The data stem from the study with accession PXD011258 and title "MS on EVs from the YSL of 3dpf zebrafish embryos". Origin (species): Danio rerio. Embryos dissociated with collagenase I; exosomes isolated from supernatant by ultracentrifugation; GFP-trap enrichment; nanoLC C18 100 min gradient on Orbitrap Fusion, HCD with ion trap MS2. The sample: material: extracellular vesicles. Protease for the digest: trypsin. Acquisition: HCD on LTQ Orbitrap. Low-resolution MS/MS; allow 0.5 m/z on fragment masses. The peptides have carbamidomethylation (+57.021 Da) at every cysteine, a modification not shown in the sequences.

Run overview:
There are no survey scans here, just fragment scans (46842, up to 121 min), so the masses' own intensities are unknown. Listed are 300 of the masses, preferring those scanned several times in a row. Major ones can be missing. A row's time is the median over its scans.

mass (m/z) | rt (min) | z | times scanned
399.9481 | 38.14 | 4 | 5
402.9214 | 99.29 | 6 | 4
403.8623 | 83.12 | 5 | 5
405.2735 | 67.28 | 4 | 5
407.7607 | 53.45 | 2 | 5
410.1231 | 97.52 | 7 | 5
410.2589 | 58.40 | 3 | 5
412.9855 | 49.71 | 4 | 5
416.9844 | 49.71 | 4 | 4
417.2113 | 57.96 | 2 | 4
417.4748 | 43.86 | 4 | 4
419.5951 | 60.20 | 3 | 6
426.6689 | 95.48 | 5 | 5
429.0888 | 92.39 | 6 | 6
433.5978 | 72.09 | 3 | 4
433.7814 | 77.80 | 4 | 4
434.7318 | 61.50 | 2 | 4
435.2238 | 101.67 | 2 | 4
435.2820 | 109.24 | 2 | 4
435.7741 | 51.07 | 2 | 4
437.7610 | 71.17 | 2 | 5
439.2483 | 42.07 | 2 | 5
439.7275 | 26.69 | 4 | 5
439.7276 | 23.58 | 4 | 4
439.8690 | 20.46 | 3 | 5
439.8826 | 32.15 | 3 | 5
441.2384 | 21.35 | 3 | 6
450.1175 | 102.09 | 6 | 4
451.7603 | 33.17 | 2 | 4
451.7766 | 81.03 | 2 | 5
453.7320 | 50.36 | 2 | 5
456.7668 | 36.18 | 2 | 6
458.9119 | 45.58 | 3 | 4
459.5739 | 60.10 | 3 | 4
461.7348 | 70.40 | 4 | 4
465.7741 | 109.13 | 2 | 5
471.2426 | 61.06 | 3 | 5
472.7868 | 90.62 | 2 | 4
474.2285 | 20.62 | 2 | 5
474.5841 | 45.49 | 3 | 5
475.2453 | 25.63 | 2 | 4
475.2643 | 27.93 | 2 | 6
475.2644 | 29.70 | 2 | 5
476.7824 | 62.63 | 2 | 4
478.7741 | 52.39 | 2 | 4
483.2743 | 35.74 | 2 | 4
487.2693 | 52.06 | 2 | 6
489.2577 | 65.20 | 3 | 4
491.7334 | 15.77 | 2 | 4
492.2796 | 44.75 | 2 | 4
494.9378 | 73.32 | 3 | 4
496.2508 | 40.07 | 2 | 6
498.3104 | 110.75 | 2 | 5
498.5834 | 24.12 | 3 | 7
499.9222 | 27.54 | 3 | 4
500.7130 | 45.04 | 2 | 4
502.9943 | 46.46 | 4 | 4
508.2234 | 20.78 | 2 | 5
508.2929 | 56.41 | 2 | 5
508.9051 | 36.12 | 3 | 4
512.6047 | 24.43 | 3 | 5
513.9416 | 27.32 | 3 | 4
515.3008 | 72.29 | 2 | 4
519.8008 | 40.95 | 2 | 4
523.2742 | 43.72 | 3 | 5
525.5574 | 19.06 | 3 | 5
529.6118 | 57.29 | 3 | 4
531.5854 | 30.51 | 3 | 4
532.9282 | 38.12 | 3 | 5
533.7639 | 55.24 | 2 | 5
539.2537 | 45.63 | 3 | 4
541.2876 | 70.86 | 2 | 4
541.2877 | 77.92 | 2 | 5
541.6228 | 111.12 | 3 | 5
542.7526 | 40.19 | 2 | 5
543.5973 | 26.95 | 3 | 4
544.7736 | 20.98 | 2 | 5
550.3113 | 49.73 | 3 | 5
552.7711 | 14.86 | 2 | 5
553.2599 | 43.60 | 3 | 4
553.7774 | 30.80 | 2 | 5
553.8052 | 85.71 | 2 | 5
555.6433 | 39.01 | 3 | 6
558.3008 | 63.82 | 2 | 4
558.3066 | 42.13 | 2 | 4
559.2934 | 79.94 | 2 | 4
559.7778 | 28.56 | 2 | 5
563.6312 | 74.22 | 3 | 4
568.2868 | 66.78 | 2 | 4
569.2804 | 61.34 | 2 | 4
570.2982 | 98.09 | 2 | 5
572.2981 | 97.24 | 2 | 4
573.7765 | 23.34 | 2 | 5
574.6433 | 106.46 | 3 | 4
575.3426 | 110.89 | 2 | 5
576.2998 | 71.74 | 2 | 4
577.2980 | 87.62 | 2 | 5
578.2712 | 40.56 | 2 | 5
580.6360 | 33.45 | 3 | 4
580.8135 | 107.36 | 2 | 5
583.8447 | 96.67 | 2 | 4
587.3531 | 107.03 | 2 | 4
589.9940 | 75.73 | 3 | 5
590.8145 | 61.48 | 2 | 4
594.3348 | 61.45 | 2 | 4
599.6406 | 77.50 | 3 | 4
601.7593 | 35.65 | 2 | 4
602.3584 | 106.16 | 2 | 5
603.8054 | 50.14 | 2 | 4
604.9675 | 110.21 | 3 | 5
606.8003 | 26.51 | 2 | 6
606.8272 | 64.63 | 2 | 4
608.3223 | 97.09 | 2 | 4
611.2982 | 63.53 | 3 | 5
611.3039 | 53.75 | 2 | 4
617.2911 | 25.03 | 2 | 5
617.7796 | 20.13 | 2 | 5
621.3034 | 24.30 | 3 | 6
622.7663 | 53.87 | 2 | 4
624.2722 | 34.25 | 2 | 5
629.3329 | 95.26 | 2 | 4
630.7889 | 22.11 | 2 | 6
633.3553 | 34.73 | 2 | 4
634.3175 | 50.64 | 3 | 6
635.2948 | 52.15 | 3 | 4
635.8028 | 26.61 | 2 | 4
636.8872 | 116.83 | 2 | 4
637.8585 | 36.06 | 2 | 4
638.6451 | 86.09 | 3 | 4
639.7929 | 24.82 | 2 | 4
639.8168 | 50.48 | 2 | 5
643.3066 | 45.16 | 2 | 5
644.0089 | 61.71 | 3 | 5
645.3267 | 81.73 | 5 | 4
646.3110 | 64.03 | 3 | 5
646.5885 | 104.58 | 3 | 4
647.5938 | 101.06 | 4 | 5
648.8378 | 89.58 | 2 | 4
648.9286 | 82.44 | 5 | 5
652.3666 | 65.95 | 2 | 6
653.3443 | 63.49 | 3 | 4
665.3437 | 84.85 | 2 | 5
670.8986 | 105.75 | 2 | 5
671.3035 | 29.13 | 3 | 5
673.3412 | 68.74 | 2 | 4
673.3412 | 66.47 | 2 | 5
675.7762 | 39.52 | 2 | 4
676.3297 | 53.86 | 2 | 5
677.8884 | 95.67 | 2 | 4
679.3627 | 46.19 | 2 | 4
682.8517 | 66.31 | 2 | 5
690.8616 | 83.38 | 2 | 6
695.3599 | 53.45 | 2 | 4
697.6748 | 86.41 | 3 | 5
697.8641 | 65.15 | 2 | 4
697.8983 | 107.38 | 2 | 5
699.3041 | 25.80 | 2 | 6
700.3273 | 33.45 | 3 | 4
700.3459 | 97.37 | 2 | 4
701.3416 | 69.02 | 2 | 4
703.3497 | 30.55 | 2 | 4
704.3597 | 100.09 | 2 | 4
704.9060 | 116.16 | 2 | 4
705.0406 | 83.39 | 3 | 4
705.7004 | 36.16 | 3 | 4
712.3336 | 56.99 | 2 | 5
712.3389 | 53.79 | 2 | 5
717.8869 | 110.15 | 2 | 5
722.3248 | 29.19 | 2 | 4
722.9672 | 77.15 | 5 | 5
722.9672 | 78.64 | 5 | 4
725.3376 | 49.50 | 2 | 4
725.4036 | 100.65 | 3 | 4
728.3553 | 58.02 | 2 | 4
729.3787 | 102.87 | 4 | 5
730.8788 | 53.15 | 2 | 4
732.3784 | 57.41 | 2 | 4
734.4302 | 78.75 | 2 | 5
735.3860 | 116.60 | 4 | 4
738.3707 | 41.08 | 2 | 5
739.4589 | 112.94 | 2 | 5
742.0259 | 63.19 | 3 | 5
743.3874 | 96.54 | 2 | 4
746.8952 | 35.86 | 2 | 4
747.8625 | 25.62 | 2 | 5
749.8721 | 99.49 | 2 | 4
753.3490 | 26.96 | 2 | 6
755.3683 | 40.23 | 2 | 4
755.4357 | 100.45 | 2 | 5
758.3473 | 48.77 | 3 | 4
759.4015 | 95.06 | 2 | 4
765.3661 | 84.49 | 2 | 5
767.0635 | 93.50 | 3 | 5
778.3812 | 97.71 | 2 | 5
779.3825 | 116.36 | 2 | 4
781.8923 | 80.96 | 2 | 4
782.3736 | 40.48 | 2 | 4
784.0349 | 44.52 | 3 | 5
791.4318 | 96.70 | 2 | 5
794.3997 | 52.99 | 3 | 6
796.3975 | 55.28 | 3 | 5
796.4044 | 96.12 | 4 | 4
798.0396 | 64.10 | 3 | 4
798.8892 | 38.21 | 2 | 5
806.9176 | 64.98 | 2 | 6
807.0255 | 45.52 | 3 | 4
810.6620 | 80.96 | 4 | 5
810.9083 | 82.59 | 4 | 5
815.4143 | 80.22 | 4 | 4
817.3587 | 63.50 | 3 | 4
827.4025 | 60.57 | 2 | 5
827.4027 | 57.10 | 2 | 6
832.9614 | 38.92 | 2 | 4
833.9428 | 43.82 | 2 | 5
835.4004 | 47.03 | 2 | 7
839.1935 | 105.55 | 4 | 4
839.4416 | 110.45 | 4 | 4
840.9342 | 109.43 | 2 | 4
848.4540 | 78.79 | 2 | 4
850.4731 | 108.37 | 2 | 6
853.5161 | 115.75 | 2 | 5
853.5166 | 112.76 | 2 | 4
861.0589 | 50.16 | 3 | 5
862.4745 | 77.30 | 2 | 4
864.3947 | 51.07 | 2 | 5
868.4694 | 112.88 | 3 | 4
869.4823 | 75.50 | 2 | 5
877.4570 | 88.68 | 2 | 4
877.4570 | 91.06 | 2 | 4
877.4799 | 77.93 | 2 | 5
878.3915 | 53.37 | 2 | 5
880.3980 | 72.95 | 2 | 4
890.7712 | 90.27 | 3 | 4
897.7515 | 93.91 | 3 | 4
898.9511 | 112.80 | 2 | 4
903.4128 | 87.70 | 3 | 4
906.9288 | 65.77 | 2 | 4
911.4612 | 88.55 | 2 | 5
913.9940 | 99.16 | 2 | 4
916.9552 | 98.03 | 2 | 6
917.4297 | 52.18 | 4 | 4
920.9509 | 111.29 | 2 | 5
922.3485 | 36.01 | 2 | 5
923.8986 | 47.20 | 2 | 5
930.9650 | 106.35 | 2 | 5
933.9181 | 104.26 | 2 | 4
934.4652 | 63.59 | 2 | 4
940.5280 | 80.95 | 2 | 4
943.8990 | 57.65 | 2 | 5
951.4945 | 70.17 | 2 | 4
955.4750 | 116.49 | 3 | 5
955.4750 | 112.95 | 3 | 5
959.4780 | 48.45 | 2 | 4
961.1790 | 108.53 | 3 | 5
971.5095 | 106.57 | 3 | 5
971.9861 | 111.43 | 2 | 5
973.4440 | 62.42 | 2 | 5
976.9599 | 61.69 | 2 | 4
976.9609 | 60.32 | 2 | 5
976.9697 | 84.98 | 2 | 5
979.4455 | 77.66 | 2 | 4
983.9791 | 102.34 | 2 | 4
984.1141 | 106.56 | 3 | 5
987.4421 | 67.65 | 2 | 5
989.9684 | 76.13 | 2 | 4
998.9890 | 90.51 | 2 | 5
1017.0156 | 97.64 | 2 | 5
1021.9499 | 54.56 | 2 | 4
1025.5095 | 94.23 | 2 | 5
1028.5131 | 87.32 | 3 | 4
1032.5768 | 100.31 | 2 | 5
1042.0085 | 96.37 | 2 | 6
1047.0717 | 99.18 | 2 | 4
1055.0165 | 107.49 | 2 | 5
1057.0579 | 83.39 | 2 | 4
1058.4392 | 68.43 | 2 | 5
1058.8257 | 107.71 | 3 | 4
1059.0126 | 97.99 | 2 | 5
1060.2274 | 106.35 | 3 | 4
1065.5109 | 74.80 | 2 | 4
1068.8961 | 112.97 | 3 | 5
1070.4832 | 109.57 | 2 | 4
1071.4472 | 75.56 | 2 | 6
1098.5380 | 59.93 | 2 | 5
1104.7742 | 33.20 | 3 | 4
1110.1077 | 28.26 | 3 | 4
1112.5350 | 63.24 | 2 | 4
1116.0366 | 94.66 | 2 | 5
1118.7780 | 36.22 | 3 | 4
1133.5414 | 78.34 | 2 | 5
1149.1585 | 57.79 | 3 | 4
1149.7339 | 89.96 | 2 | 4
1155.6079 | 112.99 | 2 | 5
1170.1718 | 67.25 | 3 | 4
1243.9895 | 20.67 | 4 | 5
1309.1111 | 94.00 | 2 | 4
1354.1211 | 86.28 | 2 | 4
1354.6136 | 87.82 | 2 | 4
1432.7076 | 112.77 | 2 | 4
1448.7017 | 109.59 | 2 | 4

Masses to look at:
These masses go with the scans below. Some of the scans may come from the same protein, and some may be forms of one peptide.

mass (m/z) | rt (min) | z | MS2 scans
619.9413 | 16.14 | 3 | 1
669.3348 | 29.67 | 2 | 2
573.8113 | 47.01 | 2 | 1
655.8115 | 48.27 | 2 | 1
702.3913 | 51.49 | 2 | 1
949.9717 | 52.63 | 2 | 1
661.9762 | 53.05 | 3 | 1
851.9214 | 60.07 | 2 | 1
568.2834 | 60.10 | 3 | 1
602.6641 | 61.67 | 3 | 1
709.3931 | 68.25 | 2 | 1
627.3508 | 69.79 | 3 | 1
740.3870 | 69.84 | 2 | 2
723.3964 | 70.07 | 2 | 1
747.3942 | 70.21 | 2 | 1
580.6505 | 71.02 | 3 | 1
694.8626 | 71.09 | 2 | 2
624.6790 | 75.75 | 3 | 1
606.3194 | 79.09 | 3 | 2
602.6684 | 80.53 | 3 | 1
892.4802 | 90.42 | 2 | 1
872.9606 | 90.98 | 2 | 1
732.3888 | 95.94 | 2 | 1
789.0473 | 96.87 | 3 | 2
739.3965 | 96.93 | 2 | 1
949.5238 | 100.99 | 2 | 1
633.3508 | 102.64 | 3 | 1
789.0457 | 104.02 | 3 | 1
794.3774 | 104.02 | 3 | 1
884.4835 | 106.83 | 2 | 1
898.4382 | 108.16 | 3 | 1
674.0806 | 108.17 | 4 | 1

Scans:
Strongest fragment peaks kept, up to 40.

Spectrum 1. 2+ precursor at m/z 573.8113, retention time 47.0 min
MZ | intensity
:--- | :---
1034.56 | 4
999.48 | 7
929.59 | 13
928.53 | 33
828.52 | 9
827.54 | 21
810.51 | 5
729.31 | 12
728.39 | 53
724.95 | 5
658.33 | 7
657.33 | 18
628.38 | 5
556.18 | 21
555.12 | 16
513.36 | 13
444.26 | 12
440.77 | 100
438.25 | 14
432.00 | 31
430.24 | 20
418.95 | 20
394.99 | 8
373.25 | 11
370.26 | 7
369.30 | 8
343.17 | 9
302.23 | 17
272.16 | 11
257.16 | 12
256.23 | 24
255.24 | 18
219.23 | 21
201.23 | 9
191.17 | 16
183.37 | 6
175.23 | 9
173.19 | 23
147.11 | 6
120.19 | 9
Identified fragments:
- y1, 147.11
- y3, 373.25
- y4, 430.24
- y6, 657.33
- y7, 728.39
- y8, 827.54
- y9, 928.53
- y10, 999.48
- b2, 219.23
- y8-NH3, 810.51
- b2-H2O, 201.23
- b3-H2O, 302.23
- a2, 191.17
- y6 iso1, 658.33
- y7 iso1, 729.31
- y8 iso1, 828.52
- y9 iso1, 929.59
Sequence: FATVAVQGPEK
Match confidence: 99%
Protein: Myosin, heavy polypeptide 1.1, skeletal muscle (myhz1.1, B8A568)

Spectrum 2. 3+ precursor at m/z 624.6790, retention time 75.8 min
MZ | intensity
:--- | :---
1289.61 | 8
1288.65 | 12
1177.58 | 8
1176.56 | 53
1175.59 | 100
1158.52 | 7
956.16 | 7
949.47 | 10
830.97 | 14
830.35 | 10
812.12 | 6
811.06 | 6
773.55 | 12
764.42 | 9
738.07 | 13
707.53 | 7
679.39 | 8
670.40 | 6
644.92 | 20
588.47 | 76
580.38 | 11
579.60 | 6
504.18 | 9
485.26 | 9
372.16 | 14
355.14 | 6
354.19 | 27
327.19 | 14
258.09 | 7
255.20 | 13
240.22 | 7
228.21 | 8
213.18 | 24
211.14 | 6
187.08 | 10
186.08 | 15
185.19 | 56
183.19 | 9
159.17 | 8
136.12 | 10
Identified fragments:
- y4, 504.18
- y6, 764.42
- y8, 949.47
- y10, 1175.59
- y10++, 588.47
- y11, 1288.65
- y11++, 644.92
- y13++, 738.07
- y14++, 773.55
- y15++, 830.35
- b2, 213.18
- b3, 327.19
- b5, 485.26
- y2-NH3, 258.09
- y3-NH3, 372.16
- y10-NH3, 1158.52
- b7-H2O, 679.39
- a2, 185.19
- y10 iso1, 1176.56
- y11 iso1, 1289.61
Sequence: VLNASVIPEGQFIDNKK
Match confidence: 99%
Protein: Myosin, heavy polypeptide 1.1, skeletal muscle (myhz1.1, B8A568)

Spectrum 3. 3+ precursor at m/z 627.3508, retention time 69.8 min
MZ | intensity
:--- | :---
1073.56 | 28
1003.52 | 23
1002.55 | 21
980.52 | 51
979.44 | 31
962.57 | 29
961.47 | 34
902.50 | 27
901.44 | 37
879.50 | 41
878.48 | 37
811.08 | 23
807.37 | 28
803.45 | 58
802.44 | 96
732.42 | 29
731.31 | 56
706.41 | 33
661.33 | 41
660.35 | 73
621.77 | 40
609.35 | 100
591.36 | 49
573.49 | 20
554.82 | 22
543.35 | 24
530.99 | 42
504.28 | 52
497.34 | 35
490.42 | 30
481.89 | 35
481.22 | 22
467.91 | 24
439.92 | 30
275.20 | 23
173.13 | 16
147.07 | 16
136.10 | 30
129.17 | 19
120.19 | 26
Identified fragments:
- y1, 147.07
- y2, 275.20
- y5, 504.28
- y7, 731.31
- y8, 802.44
- y9, 901.44
- y10, 1002.55
- y11, 1073.56
- b4, 497.34
- b5, 660.35
- b6, 807.37
- b7, 878.48
- b7++, 439.92
- b8, 979.44
- b8++, 490.42
- b8-H2O++, 481.22
- b9-H2O++, 530.99
- imm. F, 120.19
- imm. Y, 136.10
- b5 iso1, 661.33
- y7 iso1, 732.42
- y9 iso1, 902.50
Sequence: RVIQYFATVAVQGGDKK
Match confidence: 99%
Protein: a variant or close relative of Myosin, heavy polypeptide 1.1, skeletal muscle (myhz1.1, B8A568)

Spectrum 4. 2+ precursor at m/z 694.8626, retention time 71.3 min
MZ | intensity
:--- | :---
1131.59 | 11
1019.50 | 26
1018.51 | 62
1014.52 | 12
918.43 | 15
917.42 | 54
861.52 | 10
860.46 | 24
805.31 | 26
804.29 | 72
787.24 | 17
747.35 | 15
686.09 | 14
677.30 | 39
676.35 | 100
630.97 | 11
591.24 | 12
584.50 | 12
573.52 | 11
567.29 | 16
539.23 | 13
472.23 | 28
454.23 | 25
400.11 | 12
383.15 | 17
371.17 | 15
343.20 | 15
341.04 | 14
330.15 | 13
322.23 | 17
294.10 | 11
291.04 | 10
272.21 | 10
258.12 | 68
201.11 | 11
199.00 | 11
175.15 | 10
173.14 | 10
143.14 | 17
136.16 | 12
Identified fragments:
- y1, 175.15
- y2, 322.23
- y5, 676.35
- y6, 804.29
- y7, 917.42
- y8, 1018.51
- y9, 1131.59
- b2, 143.14
- b3, 258.12
- b4, 371.17
- b5, 472.23
- b5-H2O, 454.23
- b6-H2O, 567.29
- a4, 343.20
- p-H2O++, 686.09
- y5 iso1, 677.30
- y6 iso1, 805.31
- y7 iso1, 918.43
- y8 iso1, 1019.50
Sequence: AADLTIQPQEFR
Match confidence: 99%
Protein: Carboxypeptidase D isoform X1 (cpda, A0ACD6B5H7)

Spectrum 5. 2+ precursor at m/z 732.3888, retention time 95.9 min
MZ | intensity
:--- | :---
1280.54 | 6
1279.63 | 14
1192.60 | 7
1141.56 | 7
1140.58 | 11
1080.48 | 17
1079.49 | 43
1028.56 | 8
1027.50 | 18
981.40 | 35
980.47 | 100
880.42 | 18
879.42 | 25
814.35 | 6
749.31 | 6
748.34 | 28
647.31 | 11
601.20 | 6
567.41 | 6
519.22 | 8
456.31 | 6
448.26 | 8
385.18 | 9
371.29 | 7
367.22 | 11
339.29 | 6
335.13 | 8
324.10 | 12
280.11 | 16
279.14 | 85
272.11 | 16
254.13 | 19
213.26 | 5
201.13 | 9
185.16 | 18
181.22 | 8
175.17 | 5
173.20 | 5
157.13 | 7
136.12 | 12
Identified fragments:
- y1, 175.17
- y2, 335.13
- y3, 448.26
- y4, 519.22
- y5, 647.31
- y6, 748.34
- y7, 879.42
- y8, 980.47
- y9, 1079.49
- y10, 1192.60
- y11, 1279.63
- b2, 185.16
- b3, 272.11
- b4, 385.18
- b3-H2O, 254.13
- b4-H2O, 367.22
- b6-H2O, 567.41
- a5, 456.31
- y6 iso1, 749.31
- y8 iso1, 981.40
- y9 iso1, 1080.48
- y11 iso1, 1280.54
Sequence: LASLVTMTQALCR
Match confidence: 99%
Protein: Myosin, heavy polypeptide 1.1, skeletal muscle (myhz1.1, B8A568)

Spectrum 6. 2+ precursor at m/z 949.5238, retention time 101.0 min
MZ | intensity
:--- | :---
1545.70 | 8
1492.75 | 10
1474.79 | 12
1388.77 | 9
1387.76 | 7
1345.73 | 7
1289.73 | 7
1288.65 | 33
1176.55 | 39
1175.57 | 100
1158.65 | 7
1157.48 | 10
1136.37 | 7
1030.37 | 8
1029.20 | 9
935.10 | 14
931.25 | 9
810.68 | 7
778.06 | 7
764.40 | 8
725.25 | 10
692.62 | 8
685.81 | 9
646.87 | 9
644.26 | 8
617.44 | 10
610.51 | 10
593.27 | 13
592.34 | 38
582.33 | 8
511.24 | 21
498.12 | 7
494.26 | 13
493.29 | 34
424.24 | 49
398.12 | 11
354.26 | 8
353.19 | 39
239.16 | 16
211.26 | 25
Relative to scan 2, this peptide measures about 26.02 Da heavier. Shared peaks include that scan's y6, y10 and y11. Moved by the same mass: that scan's b2 to 239.16, b3 to 353.19, b5 to 511.24.
Identified fragments:
- y5, 617.44
- y6, 764.40
- y10, 1175.57
- y11, 1288.65
- y12, 1387.76
- y13, 1474.79
- y14, 1545.70
- b2, 239.16
- b3, 353.19
- b4, 424.24
- b5, 511.24
- b6, 610.51
- y10-H2O, 1157.48
- b5-H2O, 493.29
- b6-H2O, 592.34
- b14-NH3, 1492.75
- a2, 211.26
- a6, 582.33
- b3 iso1, 354.26
- y10 iso1, 1176.55
- y11 iso1, 1289.73
Sequence: (+26.02)-VLNASVIPEGQFIDNKK
Match confidence: 90%
Protein: Myosin, heavy polypeptide 1.1, skeletal muscle (myhz1.1, B8A568)

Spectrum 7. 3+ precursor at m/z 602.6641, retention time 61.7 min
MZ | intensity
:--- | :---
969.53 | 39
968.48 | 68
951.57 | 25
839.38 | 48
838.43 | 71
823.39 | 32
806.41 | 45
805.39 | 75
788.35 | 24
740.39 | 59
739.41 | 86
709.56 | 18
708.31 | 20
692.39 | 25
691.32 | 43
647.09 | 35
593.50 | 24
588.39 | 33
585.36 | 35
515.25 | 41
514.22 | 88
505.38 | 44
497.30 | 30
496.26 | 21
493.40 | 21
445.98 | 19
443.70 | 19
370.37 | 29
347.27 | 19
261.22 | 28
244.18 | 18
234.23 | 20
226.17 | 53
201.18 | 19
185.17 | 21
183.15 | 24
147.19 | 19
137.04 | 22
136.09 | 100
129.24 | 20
Identified fragments:
- y1, 147.19
- y2, 234.23
- y3, 347.27
- y5, 505.38
- y7, 691.32
- y8, 805.39
- y9, 968.48
- y12++, 647.09
- b5, 514.22
- b7, 739.41
- b7++, 370.37
- b8, 838.43
- y8-NH3, 788.35
- b5-H2O, 496.26
- imm. Y, 136.09
- y7 iso1, 692.39
- y8 iso1, 806.41
- y9 iso1, 969.53
Sequence: KGQTVPQVYNSVSALSK
Match confidence: 99%
Protein: Myosin, heavy polypeptide 1.1, skeletal muscle (myhz1.1, B8A568)

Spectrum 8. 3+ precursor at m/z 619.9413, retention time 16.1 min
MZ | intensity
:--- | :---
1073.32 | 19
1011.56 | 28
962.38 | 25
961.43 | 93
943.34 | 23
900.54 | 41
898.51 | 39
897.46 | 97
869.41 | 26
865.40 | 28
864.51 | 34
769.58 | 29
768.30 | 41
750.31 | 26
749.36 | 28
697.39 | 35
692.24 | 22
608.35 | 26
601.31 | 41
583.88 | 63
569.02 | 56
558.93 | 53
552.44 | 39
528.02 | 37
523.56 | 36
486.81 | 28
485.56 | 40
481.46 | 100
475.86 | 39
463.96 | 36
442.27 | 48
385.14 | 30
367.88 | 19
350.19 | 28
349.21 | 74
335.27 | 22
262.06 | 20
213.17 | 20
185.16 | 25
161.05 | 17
Identified fragments:
- y2, 262.06
- y6, 692.24
- y7, 749.36
- y8, 864.51
- y9, 961.43
- y9++, 481.46
- b5, 697.39
- b5++, 349.21
- b6, 768.30
- b7, 897.46
- b10++, 583.88
- y9-H2O, 943.34
- a7, 869.41
- y15+++ or b4, 569.02
- b7 iso1, 898.51
- y9 iso1, 962.38
Sequence: (+26.02)-QREEQAEPDGTEEADK
Match confidence: 90%
Protein: Myosin, heavy polypeptide 1.1, skeletal muscle (myhz1.1, B8A568)

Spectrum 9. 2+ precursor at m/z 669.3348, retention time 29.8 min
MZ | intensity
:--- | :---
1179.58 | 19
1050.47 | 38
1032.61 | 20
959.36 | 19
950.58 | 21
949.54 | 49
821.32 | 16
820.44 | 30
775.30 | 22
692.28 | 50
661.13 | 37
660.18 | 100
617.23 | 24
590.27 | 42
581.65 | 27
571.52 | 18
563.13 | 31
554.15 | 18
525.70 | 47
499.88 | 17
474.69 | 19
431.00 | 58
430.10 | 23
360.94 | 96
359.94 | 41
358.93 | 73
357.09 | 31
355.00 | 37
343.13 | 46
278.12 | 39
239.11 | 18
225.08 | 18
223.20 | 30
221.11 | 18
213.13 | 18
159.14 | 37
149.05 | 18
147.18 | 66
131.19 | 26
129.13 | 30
Identified fragments:
- y1, 147.18
- y2, 278.12
- y5, 563.13
- y6, 692.28
- y7, 820.44
- y8, 949.54
- y9, 1050.47
- y9++, 525.70
- y10, 1179.58
- y10++, 590.27
- b2, 159.14
- b7, 775.30
- b9, 959.36
- y1-H2O, 129.13
- a2, 131.19
- y9-H2O or a10, 1032.61
- p-H2O++, 660.18
- y7 iso1, 821.32
- y8 iso1, 950.58
Sequence: SAETEKELATMK
Match confidence: 99%
Protein: Myosin, heavy polypeptide 1.1, skeletal muscle (myhz1.1, B8A568)

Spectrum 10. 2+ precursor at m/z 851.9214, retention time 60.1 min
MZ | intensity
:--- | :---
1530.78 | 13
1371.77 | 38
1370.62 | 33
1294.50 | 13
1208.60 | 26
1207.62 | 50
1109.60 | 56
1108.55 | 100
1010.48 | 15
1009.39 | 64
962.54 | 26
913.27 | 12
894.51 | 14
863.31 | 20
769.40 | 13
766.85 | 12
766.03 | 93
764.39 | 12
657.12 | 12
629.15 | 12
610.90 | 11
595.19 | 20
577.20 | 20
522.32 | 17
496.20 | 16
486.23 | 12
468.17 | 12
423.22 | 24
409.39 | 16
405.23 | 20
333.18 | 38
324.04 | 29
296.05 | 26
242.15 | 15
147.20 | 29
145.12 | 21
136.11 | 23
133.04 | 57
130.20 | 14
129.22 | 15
Identified fragments:
- y1, 147.20
- y3, 409.39
- y4, 522.32
- y7, 894.51
- y8, 1009.39
- y9, 1108.55
- y10, 1207.62
- y11, 1370.62
- y12, 1530.78
- y12++, 766.03
- b3, 333.18
- b4, 496.20
- b5, 595.19
- b11, 1294.50
- y1-H2O, 129.22
- b5-H2O, 577.20
- a2, 145.12
- a4, 468.17
- imm. Y, 136.11
- y8 iso1, 1010.48
- y9 iso1, 1109.60
- y10 iso1, 1208.60
Sequence: TACYVVDDKELYVK
Match confidence: 99%
Protein: Myosin, heavy polypeptide 1.1, skeletal muscle (myhz1.1, B8A568)

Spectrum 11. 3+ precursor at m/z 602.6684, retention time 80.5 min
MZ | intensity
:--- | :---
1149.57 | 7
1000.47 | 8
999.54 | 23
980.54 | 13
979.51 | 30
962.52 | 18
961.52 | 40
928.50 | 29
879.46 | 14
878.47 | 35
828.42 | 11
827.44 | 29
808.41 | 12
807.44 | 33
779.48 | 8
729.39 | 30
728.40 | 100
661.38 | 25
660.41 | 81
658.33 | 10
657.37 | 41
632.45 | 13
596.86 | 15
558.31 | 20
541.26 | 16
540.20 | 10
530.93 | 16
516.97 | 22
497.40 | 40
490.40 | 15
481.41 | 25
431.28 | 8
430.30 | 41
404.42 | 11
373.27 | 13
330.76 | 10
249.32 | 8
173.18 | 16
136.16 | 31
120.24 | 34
Relative to scan 1, the neutral mass is about 659.38 Da heavier. The peaks in common include scan 1's y3, y4, y6, y7, y8, y9 and y10. Shifted by that mass: that scan's b2 to 878.47 (b7 here).
Identified fragments:
- y3, 373.27
- y4, 430.30
- y5, 558.31
- y6, 657.37
- y7, 728.40
- y8, 827.44
- y9, 928.50
- y10, 999.54
- b4, 497.40
- b4++, 249.32
- b5, 660.41
- b5++, 330.76
- b6, 807.44
- b6++, 404.42
- b7, 878.47
- b8, 979.51
- b8++, 490.40
- b10, 1149.57
- y5-NH3, 541.26
- b8-H2O, 961.52
- b8-H2O++, 481.41
- b9-H2O++, 530.93
- a6, 779.48
- b9++ or y5-H2O, 540.20
- p-H2O+++, 596.86
- imm. F, 120.24
- imm. Y, 136.16
- y4 iso1, 431.28
- y6 iso1, 658.33
- b5 iso1, 661.38
- y7 iso1, 729.39
- b6 iso1, 808.41
- y8 iso1, 828.42
- b7 iso1, 879.46
- b8-H2O iso1, 962.52
- b8 iso1, 980.54
- y10 iso1, 1000.47
Sequence: RVIQYFATVAVQGPEK
Match confidence: 99%
Protein: Myosin, heavy polypeptide 1.1, skeletal muscle (myhz1.1, B8A568)

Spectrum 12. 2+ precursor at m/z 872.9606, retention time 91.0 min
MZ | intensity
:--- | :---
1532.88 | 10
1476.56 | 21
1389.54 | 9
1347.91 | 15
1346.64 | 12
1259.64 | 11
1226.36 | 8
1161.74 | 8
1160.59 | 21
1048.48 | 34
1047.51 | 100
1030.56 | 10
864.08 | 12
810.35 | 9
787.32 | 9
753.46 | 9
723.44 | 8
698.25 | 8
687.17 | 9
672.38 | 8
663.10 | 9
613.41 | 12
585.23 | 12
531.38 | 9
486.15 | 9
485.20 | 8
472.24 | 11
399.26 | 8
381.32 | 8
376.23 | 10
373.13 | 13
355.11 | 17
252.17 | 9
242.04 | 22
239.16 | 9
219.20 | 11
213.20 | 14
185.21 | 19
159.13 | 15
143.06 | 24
Identified fragments:
- y3, 376.23
- y9, 1047.51
- y10, 1160.59
- y11, 1259.64
- y12, 1346.64
- y14, 1532.88
- b2, 213.20
- b4, 399.26
- b5, 486.15
- b6, 585.23
- y4-NH3, 472.24
- y9-NH3, 1030.56
- b4-H2O, 381.32
- a2, 185.21
- p-H2O++, 864.08
- y9 iso1, 1048.48
- y10 iso1, 1161.74
Sequence: VLN(+0.98)ASVIPEGQFIDNK
Match confidence: 85%
Protein: Myosin, heavy polypeptide 1.1, skeletal muscle (myhz1.1, B8A568)

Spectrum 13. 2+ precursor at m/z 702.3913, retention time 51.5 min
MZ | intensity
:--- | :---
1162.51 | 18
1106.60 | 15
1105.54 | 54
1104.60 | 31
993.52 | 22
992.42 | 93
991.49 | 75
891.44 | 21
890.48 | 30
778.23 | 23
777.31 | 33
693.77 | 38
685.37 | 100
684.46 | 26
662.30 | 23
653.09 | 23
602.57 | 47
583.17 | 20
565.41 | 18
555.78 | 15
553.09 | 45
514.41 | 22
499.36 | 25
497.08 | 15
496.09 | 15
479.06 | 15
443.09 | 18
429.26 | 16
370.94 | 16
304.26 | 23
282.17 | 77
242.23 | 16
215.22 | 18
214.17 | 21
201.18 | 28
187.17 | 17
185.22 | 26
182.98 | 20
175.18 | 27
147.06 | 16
Identified fragments:
- y1, 175.18
- y2, 304.26
- y5, 662.30
- y6, 777.31
- y7, 890.48
- y8, 991.49
- y9, 1104.60
- y9++, 553.09
- y10++, 602.57
- y11++, 653.09
- b2, 201.18
- b5, 514.41
- b2-H2O, 182.98
- b3-H2O, 282.17
- p-H2O++, 693.77
- y7 iso1, 891.44
Sequence: VTVITLDTKEER
Match confidence: 99%
Protein: a variant or close relative of Myosin, heavy polypeptide 1.1, skeletal muscle (myhz1.1, B8A568)

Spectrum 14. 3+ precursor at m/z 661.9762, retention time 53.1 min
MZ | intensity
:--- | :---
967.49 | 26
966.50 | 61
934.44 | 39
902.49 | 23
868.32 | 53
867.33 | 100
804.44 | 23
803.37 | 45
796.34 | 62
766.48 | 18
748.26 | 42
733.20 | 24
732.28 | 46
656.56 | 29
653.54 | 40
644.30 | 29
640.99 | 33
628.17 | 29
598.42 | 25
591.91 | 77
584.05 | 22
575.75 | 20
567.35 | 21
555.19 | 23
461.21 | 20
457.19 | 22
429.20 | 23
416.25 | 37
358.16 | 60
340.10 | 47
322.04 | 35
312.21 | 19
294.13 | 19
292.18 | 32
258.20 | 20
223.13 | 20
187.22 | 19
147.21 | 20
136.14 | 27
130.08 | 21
Identified fragments: no assignments
Sequence: no reliable match

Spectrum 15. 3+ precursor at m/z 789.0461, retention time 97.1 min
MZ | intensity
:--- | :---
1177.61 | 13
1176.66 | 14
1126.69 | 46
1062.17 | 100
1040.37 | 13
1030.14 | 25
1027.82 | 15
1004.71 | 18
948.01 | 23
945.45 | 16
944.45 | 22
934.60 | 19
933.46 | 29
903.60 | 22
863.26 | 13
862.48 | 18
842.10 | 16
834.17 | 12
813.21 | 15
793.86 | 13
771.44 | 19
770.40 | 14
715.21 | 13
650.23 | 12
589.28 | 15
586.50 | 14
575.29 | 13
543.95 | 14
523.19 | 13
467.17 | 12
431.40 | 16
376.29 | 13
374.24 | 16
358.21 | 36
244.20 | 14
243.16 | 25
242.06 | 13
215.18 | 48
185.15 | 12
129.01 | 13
Identified fragments:
- y3, 374.24
- y8, 933.46
- y10, 1176.66
- y10++, 589.28
- y15++, 903.60
- y17++, 1004.71
- y18++, 1062.17
- y19++, 1126.69
- b2, 243.16
- b3, 358.21
- b10-H2O++, 586.50
- a2, 215.18
- y8 iso1, 934.60
Sequence: IEDMAMM(+15.99)THLNEPSVLYNLK
Match confidence: 45%
Other possibilities: IEDMAM(+15.99)MTHLNEPSVLYNLK [40%]; IEDM(+15.99)AMMTHLNEPSVLYNLK [5%]
The peaks do not settle the modification site.
Protein: Myosin, heavy polypeptide 1.1, skeletal muscle (myhz1.1, B8A568)

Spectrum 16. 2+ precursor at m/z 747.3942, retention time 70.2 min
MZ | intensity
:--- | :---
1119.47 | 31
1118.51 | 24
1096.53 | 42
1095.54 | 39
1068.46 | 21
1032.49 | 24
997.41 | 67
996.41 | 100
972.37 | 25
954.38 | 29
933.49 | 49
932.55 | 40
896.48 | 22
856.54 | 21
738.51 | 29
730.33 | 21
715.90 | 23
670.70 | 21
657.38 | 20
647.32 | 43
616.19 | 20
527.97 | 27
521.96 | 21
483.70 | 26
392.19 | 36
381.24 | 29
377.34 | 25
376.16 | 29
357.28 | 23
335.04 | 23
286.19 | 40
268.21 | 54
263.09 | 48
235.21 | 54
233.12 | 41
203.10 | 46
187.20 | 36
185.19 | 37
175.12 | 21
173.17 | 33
Identified fragments:
- y1, 175.12
- y2, 335.04
- y5, 647.32
- y8, 996.41
- y9, 1095.54
- b2, 185.19
- b3, 286.19
- y6-H2O, 730.33
- b3-H2O, 268.21
- b4-H2O, 381.24
- p-H2O++, 738.51
- y8 iso1, 997.41
Sequence: LATLVTM(+15.99)TQALCR
Match confidence: 99%
Protein: a variant or close relative of Myosin, heavy polypeptide 1.1, skeletal muscle (myhz1.1, B8A568)

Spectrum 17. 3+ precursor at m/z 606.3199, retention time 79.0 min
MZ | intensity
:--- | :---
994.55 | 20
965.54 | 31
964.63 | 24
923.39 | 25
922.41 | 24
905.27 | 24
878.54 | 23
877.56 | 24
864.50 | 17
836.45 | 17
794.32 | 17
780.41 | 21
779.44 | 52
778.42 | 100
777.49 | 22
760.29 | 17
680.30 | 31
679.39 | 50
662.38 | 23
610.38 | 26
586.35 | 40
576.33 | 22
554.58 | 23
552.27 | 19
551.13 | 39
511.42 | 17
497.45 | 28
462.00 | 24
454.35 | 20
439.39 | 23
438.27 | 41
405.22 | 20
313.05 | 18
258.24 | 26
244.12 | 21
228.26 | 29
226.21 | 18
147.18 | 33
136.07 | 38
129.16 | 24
Identified fragments: no assignments
Sequence: not identified

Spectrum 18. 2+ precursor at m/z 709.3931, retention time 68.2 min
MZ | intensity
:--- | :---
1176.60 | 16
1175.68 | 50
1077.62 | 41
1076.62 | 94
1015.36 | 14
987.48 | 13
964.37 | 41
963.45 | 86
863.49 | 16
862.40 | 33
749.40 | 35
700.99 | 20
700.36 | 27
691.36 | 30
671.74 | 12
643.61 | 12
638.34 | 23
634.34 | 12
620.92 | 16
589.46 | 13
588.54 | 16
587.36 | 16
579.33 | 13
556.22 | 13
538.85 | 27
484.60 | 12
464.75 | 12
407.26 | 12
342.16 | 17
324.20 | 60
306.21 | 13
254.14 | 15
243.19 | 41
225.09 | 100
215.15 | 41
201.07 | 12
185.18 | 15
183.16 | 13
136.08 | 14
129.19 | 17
Identified fragments:
- y5, 634.34
- y6, 749.40
- y7, 862.40
- y8, 963.45
- y9, 1076.62
- y9++, 538.85
- y10, 1175.68
- b2, 243.19
- b3, 342.16
- b5, 556.22
- y1-H2O, 129.19
- y10-H2O++, 579.33
- b2-H2O, 225.09
- b3-H2O, 324.20
- a2, 215.15
- p-H2O++, 700.36
- y7 iso1, 863.49
- y8 iso1, 964.37
- y9 iso1, 1077.62
- y10 iso1, 1176.60
Sequence: (+42.01)-VTVITLDTKEEK
Match confidence: 60%
Protein: Myosin, heavy polypeptide 1.1, skeletal muscle (myhz1.1, B8A568), if the peptide is right

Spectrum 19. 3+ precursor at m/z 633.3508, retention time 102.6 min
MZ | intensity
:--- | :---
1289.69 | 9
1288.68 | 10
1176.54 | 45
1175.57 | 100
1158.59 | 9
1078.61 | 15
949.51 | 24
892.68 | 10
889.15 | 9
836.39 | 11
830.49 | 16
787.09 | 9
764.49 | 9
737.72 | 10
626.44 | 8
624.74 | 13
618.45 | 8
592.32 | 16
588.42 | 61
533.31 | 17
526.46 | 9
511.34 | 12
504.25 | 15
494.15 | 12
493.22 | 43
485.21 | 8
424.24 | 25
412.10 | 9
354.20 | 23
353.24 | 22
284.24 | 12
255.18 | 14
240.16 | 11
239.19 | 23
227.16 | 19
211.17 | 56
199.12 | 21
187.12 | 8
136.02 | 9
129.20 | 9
The same neutral mass as scan 6, at another charge, but 2 min later. Shared peaks include that scan's b2, b3, b4, b5, y6, y10 and y11.
Identified fragments:
- y4, 504.25
- y6, 764.49
- y9, 1078.61
- y10, 1175.57
- y10++, 588.42
- y11, 1288.68
- y13++, 737.72
- y15++, 830.49
- b2, 239.19
- b3, 353.24
- b4, 424.24
- b5, 511.34
- y10-NH3, 1158.59
- b5-H2O, 493.22
- b6-H2O, 592.32
- a2, 211.17
- y8 or b9, 949.51
- b5-H2O iso1, 494.15
- y10 iso1, 1176.54
- y11 iso1, 1289.69
Sequence: (+26.02)-VLNASVIPEGQFIDNKK
Match confidence: 90%
Protein: Myosin, heavy polypeptide 1.1, skeletal muscle (myhz1.1, B8A568)

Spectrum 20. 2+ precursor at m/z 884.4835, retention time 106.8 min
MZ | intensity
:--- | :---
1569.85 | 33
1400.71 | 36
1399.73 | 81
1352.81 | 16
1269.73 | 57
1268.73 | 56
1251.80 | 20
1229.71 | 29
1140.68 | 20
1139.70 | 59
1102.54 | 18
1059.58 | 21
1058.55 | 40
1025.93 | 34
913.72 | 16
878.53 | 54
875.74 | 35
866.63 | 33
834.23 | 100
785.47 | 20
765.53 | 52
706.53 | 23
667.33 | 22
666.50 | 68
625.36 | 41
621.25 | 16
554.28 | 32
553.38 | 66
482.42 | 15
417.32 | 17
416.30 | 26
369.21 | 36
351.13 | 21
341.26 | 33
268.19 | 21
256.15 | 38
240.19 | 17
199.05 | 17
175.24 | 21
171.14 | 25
Identified fragments:
- y1, 175.24
- y3, 416.30
- y4, 553.38
- y5, 666.50
- y6, 765.53
- y7, 878.53
- y9, 1139.70
- y10, 1268.73
- y11, 1399.73
- y13, 1569.85
- y13++, 785.47
- y14++, 834.23
- b2, 199.05
- b3, 256.15
- b4, 369.21
- b10, 1102.54
- b12, 1352.81
- y10-NH3, 1251.80
- b4-H2O, 351.13
- a2, 171.14
- a4, 341.26
- p-H2O++, 875.74
- y4 iso1, 554.28
- y5 iso1, 667.33
- y9 iso1, 1140.68
- y11 iso1, 1400.71
Sequence: TPGLMENFLVIHQLR
Match confidence: 99%
Protein: Myosin, heavy polypeptide 1.1, skeletal muscle (myhz1.1, B8A568)

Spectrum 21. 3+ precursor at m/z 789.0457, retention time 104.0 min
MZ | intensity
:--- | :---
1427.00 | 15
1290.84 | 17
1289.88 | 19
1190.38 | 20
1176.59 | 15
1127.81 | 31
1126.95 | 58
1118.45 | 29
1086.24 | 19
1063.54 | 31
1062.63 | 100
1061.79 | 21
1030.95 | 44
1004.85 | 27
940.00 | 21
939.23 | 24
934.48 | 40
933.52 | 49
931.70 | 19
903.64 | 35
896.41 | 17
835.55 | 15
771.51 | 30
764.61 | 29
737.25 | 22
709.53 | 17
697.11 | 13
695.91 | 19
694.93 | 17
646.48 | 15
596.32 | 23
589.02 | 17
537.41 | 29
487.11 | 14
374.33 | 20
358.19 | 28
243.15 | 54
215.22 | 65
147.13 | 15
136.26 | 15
Identified fragments:
- y1, 147.13
- y3, 374.33
- y4, 537.41
- y8, 933.52
- y9, 1062.63
- y10, 1176.59
- y10++, 589.02
- y11, 1289.88
- y13++, 764.61
- y15++, 903.64
- y16++, 939.23
- y17++, 1004.85
- y18++, 1061.79
- y19++, 1126.95
- b2, 243.15
- b3, 358.19
- a2, 215.22
- imm. Y, 136.26
- y9 iso1, 1063.54
- y11 iso1, 1290.84
Sequence: IEDMAM(+15.99)MTHLNEPSVLYNLK
Match confidence: 40%
Other possibilities: IEDMAMM(+15.99)THLNEPSVLYNLK [35%]; IEDM(+15.99)AMMTHLNEPSVLYNLK [20%]
The peaks do not settle the modification site.
Protein: Myosin, heavy polypeptide 1.1, skeletal muscle (myhz1.1, B8A568)

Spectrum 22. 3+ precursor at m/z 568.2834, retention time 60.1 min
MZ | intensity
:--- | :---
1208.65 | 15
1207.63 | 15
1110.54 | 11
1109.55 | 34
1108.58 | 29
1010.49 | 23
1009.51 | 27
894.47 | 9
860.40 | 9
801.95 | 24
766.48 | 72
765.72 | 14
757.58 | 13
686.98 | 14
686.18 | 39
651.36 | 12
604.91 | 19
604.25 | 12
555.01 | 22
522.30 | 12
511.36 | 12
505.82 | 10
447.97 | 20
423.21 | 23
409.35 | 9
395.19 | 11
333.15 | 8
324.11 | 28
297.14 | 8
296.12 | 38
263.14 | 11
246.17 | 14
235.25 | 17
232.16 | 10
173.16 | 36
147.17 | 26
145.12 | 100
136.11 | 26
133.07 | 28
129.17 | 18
Same neutral mass as scan 10, at another charge and at about the same time. Recurring here: that scan's y1, y3, y4, y7, y8, y9, y10 and y12++.
Identified fragments:
- y1, 147.17
- y2, 246.17
- y3, 409.35
- y4, 522.30
- y5, 651.36
- y7, 894.47
- y7++, 447.97
- y8, 1009.51
- y9, 1108.58
- y9++, 555.01
- y10, 1207.63
- y10++, 604.25
- y11++, 686.18
- y12++, 765.72
- b2, 173.16
- b3, 333.15
- y1-H2O, 129.17
- a2, 145.12
- imm. Y, 136.11
- y10 iso1, 1208.65
Sequence: TACYVVDDKELYVK
Match confidence: 99%
Protein: Myosin, heavy polypeptide 1.1, skeletal muscle (myhz1.1, B8A568)

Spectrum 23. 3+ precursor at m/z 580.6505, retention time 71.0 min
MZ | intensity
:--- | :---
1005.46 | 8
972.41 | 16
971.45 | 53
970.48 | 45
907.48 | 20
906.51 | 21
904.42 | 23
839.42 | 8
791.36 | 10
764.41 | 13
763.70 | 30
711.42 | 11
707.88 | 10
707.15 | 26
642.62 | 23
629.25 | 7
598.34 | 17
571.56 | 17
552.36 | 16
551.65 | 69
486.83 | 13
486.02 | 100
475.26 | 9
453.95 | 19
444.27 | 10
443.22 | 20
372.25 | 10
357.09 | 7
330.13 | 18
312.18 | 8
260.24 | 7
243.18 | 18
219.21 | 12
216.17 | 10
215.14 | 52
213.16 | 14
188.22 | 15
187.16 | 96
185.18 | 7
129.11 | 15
Identified fragments: no assignments
Sequence: unidentified

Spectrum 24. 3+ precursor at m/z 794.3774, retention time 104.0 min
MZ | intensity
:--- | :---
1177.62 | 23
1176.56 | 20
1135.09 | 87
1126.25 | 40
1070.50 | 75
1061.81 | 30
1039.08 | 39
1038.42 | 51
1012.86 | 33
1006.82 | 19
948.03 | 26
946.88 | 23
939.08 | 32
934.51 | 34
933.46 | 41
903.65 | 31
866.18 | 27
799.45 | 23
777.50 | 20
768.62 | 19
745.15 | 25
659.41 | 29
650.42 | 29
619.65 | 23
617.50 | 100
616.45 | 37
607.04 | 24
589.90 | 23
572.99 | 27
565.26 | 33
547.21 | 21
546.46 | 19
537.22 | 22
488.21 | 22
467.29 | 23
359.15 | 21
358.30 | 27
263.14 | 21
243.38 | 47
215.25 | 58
Identified fragments:
- y4, 537.22
- y5, 650.42
- y8, 933.46
- y8++, 467.29
- y10, 1176.56
- y15++, 903.65
- y16++, 939.08
- y17++, 1012.86
- y18++, 1070.50
- b2, 243.38
- b3, 358.30
- b18++, 1061.81
- a2, 215.25
Sequence: IEDM(+15.99)AMM(+15.99)THLNEPSVLYNLK
Match confidence: 40%
Other possibilities: IEDM(+15.99)AM(+15.99)MTHLNEPSVLYNLK [40%]; IEDMAM(+15.99)M(+15.99)THLNEPSVLYNLK [15%]
The peaks do not settle the modification site.
Protein: Myosin, heavy polypeptide 1.1, skeletal muscle (myhz1.1, B8A568)

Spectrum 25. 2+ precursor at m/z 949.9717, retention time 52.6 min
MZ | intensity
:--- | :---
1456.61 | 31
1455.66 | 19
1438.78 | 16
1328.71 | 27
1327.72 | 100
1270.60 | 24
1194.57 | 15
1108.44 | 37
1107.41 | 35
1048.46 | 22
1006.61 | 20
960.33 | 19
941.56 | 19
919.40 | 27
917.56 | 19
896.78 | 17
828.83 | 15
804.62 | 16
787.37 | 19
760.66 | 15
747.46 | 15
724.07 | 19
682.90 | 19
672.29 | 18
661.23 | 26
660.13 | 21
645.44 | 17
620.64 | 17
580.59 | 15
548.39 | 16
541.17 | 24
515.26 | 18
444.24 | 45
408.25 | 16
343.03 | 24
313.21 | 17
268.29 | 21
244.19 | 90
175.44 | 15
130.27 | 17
Identified fragments:
- y2, 244.19
- y8, 804.62
- y9, 919.40
- y10, 1006.61
- y11, 1107.41
- y12, 1270.60
- y13, 1327.72
- y8-NH3, 787.37
- b3-H2O, 268.29
- y4 or b5, 444.24
- y14 or b15, 1455.66
- y13 iso1, 1328.71
Sequence: LTASAQGYTSDSSSVTVPK
Match confidence: 99%
Protein: Carboxypeptidase D isoform X1 (cpda, A0ACD6B5H7)

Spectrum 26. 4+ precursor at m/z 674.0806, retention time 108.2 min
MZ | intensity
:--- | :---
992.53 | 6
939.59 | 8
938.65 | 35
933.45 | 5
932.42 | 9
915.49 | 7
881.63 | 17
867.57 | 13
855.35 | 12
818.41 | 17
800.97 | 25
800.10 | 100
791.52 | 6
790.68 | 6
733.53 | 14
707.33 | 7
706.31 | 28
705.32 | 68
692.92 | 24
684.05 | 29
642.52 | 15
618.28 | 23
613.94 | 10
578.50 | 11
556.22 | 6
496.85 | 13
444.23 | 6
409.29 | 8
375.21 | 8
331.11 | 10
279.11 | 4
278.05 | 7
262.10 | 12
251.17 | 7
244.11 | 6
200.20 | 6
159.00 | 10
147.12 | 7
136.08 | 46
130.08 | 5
Identified fragments:
- y1, 147.12
- y2, 262.10
- y3, 375.21
- y5, 618.28
- y6, 705.32
- y7, 818.41
- y8, 932.42
- b4, 409.29
- b5, 556.22
- b8, 855.35
- b9, 992.53
- b9++, 496.85
- b10++, 578.50
- b12++, 642.52
- b15++, 800.10
- b16++, 881.63
- b17++, 938.65
- y1-NH3, 130.08
- y8-NH3, 915.49
- b13-H2O++, 684.05
- b14-H2O++, 733.53
- b11++ or y16+++, 613.94
- b13++ or b19+++, 692.92
- imm. Y, 136.08
- imm. W, 159.00
- y6 iso1, 706.31
- y8 iso1, 933.45
Sequence: AEAHFSLVHYAGTVDYNISGWLDK
Match confidence: 99%
Protein: Myosin, heavy polypeptide 1.1, skeletal muscle (myhz1.1, B8A568)

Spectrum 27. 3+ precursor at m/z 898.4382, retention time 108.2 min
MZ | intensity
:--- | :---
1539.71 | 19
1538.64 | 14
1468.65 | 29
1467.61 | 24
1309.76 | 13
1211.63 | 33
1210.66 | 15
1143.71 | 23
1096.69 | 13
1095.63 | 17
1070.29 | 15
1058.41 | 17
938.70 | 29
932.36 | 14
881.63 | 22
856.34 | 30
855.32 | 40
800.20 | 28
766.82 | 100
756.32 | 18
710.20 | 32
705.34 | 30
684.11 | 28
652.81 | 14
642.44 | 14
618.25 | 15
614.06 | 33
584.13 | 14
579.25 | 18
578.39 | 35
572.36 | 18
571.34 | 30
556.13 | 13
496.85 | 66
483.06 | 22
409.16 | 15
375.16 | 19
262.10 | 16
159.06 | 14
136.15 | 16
The same neutral mass as scan 26, in a different charge state and at about the same time. The peaks in common include scan 26's b15++, b16++, b17++, y2, y3, y5, y6 and y8.
Identified fragments:
- y2, 262.10
- y3, 375.16
- y5, 618.25
- y6, 705.34
- y8, 932.36
- y9, 1095.63
- y10, 1210.66
- y11, 1309.76
- y13, 1467.61
- y14, 1538.64
- y21++, 1211.63
- b4, 409.16
- b5, 556.13
- b7, 756.32
- b8, 855.32
- b9++, 496.85
- b10++, 578.39
- b12++, 642.44
- b15++, 800.20
- b16++, 881.63
- b17++, 938.70
- b11++ or y16+++, 614.06
- b20-NH3++ or b20-H2O++, 1058.41
- imm. Y, 136.15
- imm. W, 159.06
- y9 iso1, 1096.69
Sequence: AEAHFSLVHYAGTVDYNISGWLDK
Match confidence: 99%
Protein: Myosin, heavy polypeptide 1.1, skeletal muscle (myhz1.1, B8A568)

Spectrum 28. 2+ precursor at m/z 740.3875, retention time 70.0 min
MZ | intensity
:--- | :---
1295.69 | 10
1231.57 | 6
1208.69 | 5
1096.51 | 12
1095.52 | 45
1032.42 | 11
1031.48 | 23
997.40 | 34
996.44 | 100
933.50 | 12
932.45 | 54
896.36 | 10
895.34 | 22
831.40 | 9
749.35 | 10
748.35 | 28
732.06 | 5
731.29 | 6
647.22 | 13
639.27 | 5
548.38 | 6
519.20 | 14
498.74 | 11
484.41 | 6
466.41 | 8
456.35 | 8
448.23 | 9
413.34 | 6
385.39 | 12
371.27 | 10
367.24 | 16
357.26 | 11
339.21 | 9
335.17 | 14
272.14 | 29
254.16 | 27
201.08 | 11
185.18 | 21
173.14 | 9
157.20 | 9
Relative to scan 5, this peptide measures about 16.00 Da heavier. Shared peaks include scan 5's b2, b3, b4, y2, y3, y4, y5 and y6. Moved by the same mass: scan 5's y7 to 895.34, y8 to 996.44, y9 to 1095.52, y10 to 1208.69, y11 to 1295.69.
Identified fragments:
- y2, 335.17
- y3, 448.23
- y4, 519.20
- y5, 647.22
- y6, 748.35
- y7, 895.34
- y8, 996.44
- y8++, 498.74
- y9, 1095.52
- y9++, 548.38
- y10, 1208.69
- y11, 1295.69
- b2, 185.18
- b3, 272.14
- b4, 385.39
- b5, 484.41
- y11-H2O++, 639.27
- b3-H2O, 254.16
- b4-H2O, 367.24
- b5-H2O, 466.41
- a2, 157.20
- a4, 357.26
- a5, 456.35
- y6 iso1, 749.35
- y7 iso1, 896.36
- y8 iso1, 997.40
- y9 iso1, 1096.51
Sequence: LASLVTM(+15.99)TQALCR
Match confidence: 99%
Protein: Myosin, heavy polypeptide 1.1, skeletal muscle (myhz1.1, B8A568)

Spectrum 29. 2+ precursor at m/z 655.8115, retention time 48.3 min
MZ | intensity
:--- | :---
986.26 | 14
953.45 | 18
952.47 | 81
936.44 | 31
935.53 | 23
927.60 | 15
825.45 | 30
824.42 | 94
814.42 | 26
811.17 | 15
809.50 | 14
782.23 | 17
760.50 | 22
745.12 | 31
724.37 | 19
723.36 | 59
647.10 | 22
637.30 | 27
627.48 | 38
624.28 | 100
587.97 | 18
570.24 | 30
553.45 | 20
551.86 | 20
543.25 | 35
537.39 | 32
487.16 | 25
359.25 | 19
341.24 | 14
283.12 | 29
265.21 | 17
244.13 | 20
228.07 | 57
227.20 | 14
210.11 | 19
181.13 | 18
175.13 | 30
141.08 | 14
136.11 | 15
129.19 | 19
Identified fragments:
- y1, 175.13
- y4, 537.39
- y5, 624.28
- y6, 723.36
- y7, 824.42
- y8, 952.47
- b2, 141.08
- b3, 228.07
- b4, 359.25
- b5, 487.16
- y8-NH3, 935.53
- b3-H2O, 210.11
- b4-H2O, 341.24
- b6-H2O, 570.24
- p-H2O++, 647.10
- y6 iso1, 724.37
- y7 iso1, 825.45
- y8 iso1, 953.45
Sequence: (+26.02)-GGSMQTVSSQFR
Match confidence: 85%
Protein: Myosin, heavy polypeptide 1.1, skeletal muscle (myhz1.1, B8A568)

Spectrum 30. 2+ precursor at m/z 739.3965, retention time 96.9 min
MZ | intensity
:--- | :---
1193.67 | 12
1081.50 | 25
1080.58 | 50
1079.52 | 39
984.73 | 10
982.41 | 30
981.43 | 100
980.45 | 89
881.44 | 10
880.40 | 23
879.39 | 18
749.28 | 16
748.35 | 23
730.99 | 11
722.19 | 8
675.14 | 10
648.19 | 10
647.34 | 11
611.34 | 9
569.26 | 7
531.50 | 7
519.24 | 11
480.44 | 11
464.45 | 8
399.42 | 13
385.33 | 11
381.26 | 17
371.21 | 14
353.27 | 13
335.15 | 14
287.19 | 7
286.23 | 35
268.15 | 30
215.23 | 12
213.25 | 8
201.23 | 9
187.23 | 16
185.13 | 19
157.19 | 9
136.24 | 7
Against scan 16, the neutral mass is about 16.00 Da lighter. Recurring here: that scan's b2, b3, y2 and y5. Shifted by that mass: scan 16's y8 to 980.45, y9 to 1079.52.
Identified fragments:
- y2, 335.15
- y4, 519.24
- y5, 647.34
- y6, 748.35
- y7, 879.39
- y8, 980.45
- y9, 1079.52
- b2, 185.13
- b3, 286.23
- b4, 399.42
- y9-H2O++, 531.50
- b3-H2O, 268.15
- b4-H2O, 381.26
- a4, 371.21
- a2 or y1-H2O, 157.19
Sequence: LATLVTMTQALCR
Match confidence: 99%
Protein: a variant or close relative of Myosin, heavy polypeptide 1.1, skeletal muscle (myhz1.1, B8A568)

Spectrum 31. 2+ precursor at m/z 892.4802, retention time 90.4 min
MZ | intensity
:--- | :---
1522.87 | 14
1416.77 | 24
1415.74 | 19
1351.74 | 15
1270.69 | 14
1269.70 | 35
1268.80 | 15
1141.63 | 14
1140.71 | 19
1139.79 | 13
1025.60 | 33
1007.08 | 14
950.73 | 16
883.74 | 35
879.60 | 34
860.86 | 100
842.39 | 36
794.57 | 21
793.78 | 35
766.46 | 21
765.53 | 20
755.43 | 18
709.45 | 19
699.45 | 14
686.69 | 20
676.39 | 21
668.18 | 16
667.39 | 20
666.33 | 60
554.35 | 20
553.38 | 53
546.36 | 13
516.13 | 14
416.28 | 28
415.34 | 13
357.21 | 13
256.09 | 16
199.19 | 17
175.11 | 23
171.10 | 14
Against scan 20, this peptide measures about 15.99 Da heavier. The peaks in common include scan 20's b3, y1, y3, y4, y5, y6, y9 and y10. Shifted by that mass, divided by the ion's charge: that scan's y11 to 1415.74, y13++ to 793.78, y14++ to 842.39.
Identified fragments:
- y1, 175.11
- y3, 416.28
- y4, 553.38
- y5, 666.33
- y6, 765.53
- y8, 1025.60
- y9, 1139.79
- y10, 1268.80
- y11, 1415.74
- y13++, 793.78
- y14++, 842.39
- b2, 199.19
- b3, 256.09
- b5, 516.13
- y11-H2O++, 699.45
- b12-NH3, 1351.74
- a2, 171.10
- p-H2O++, 883.74
- y4 iso1, 554.35
- y5 iso1, 667.39
Sequence: TPGLM(+15.99)ENFLVIHQLR
Match confidence: 99%
Protein: Myosin, heavy polypeptide 1.1, skeletal muscle (myhz1.1, B8A568)

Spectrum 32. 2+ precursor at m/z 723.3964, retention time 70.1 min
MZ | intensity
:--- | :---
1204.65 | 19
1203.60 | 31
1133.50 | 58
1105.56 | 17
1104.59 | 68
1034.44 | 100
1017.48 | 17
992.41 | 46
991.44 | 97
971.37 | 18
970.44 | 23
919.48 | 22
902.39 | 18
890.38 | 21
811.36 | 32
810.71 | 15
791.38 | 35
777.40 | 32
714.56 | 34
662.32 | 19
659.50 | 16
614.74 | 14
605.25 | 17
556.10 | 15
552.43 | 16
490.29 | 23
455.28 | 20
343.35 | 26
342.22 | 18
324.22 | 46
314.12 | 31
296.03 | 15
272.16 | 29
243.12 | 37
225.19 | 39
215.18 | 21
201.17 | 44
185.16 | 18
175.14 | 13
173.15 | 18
Against scan 13, the neutral mass is about 42.01 Da heavier. Recurring here: that scan's y1, y5, y6, y7, y8 and y9. Shifted by that mass: scan 13's b2 to 243.12.
Identified fragments:
- y1, 175.14
- y5, 662.32
- y6, 777.40
- y7, 890.38
- y8, 991.44
- y9, 1104.59
- y10, 1203.60
- b2, 243.12
- b3, 342.22
- b4, 455.28
- b2-H2O, 225.19
- b3-H2O, 324.22
- a2, 215.18
- a3, 314.12
- p-H2O++, 714.56
- y8 iso1, 992.41
- y9 iso1, 1105.56
- y10 iso1, 1204.65
Sequence: (+42.01)-VTVITLDTKEER
Match confidence: 75%
Protein: a variant or close relative of Myosin, heavy polypeptide 1.1, skeletal muscle (myhz1.1, B8A568), if the peptide is right

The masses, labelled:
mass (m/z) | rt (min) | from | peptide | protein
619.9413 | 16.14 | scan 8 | (+26.02)-QREEQAEPDGTEEADK | myhz1.1
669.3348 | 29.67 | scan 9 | SAETEKELATMK | myhz1.1
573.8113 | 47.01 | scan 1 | FATVAVQGPEK | myhz1.1
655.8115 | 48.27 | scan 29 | (+26.02)-GGSMQTVSSQFR | myhz1.1
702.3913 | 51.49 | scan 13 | VTVITLDTKEER | a variant or close relative of myhz1.1
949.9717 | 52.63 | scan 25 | LTASAQGYTSDSSSVTVPK | cpda
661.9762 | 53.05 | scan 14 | no label | -
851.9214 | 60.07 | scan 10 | TACYVVDDKELYVK | myhz1.1
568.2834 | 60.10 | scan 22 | TACYVVDDKELYVK | myhz1.1
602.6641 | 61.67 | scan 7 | KGQTVPQVYNSVSALSK | myhz1.1
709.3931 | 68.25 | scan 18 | (+42.01)-VTVITLDTKEEK (uncertain) | myhz1.1, if the peptide is right
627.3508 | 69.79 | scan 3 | RVIQYFATVAVQGGDKK | a variant or close relative of myhz1.1
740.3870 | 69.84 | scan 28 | LASLVTM(+15.99)TQALCR | myhz1.1
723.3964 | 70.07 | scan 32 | (+42.01)-VTVITLDTKEER (uncertain) | a variant or close relative of myhz1.1, if the peptide is right
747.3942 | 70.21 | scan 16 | LATLVTM(+15.99)TQALCR | a variant or close relative of myhz1.1
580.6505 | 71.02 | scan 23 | no label | -
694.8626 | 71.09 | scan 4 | AADLTIQPQEFR | cpda
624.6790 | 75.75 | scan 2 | VLNASVIPEGQFIDNKK | myhz1.1
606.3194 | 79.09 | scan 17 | no label | -
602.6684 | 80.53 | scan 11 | RVIQYFATVAVQGPEK | myhz1.1
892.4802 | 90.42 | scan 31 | TPGLM(+15.99)ENFLVIHQLR | myhz1.1
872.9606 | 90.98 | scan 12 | VLN(+0.98)ASVIPEGQFIDNK | myhz1.1
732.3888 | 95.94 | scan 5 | LASLVTMTQALCR | myhz1.1
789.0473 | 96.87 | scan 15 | IEDMAMM(+15.99)THLNEPSVLYNLK (site uncertain) | myhz1.1
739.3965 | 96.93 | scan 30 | LATLVTMTQALCR | a variant or close relative of myhz1.1
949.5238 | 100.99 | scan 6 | (+26.02)-VLNASVIPEGQFIDNKK | myhz1.1
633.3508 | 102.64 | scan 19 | (+26.02)-VLNASVIPEGQFIDNKK | myhz1.1
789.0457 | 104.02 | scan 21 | IEDMAM(+15.99)MTHLNEPSVLYNLK (site uncertain) | myhz1.1
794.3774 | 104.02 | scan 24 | IEDM(+15.99)AMM(+15.99)THLNEPSVLYNLK (site uncertain) | myhz1.1
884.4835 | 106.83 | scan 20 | TPGLMENFLVIHQLR | myhz1.1
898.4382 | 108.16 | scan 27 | AEAHFSLVHYAGTVDYNISGWLDK | myhz1.1
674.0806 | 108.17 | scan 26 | AEAHFSLVHYAGTVDYNISGWLDK | myhz1.1

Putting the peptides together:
- Scans 1, 2, 3, 5, 6, 7, 8, 9, 10, 11, 12, 13, 15, 16, 19, 20, 21, 22, 24, 26, 27, 28, 29, 30 and 31: 16 peptides of Myosin, heavy polypeptide 1.1, skeletal muscle (myhz1.1, B8A568) or of its close relatives. Scans 18 and 32 may belong here too.
- Scans 4 and 25: 2 peptides of Carboxypeptidase D isoform X1 (cpda, A0ACD6B5H7). These scans cover residues 462-473 and 814-832 of its 1350 residues.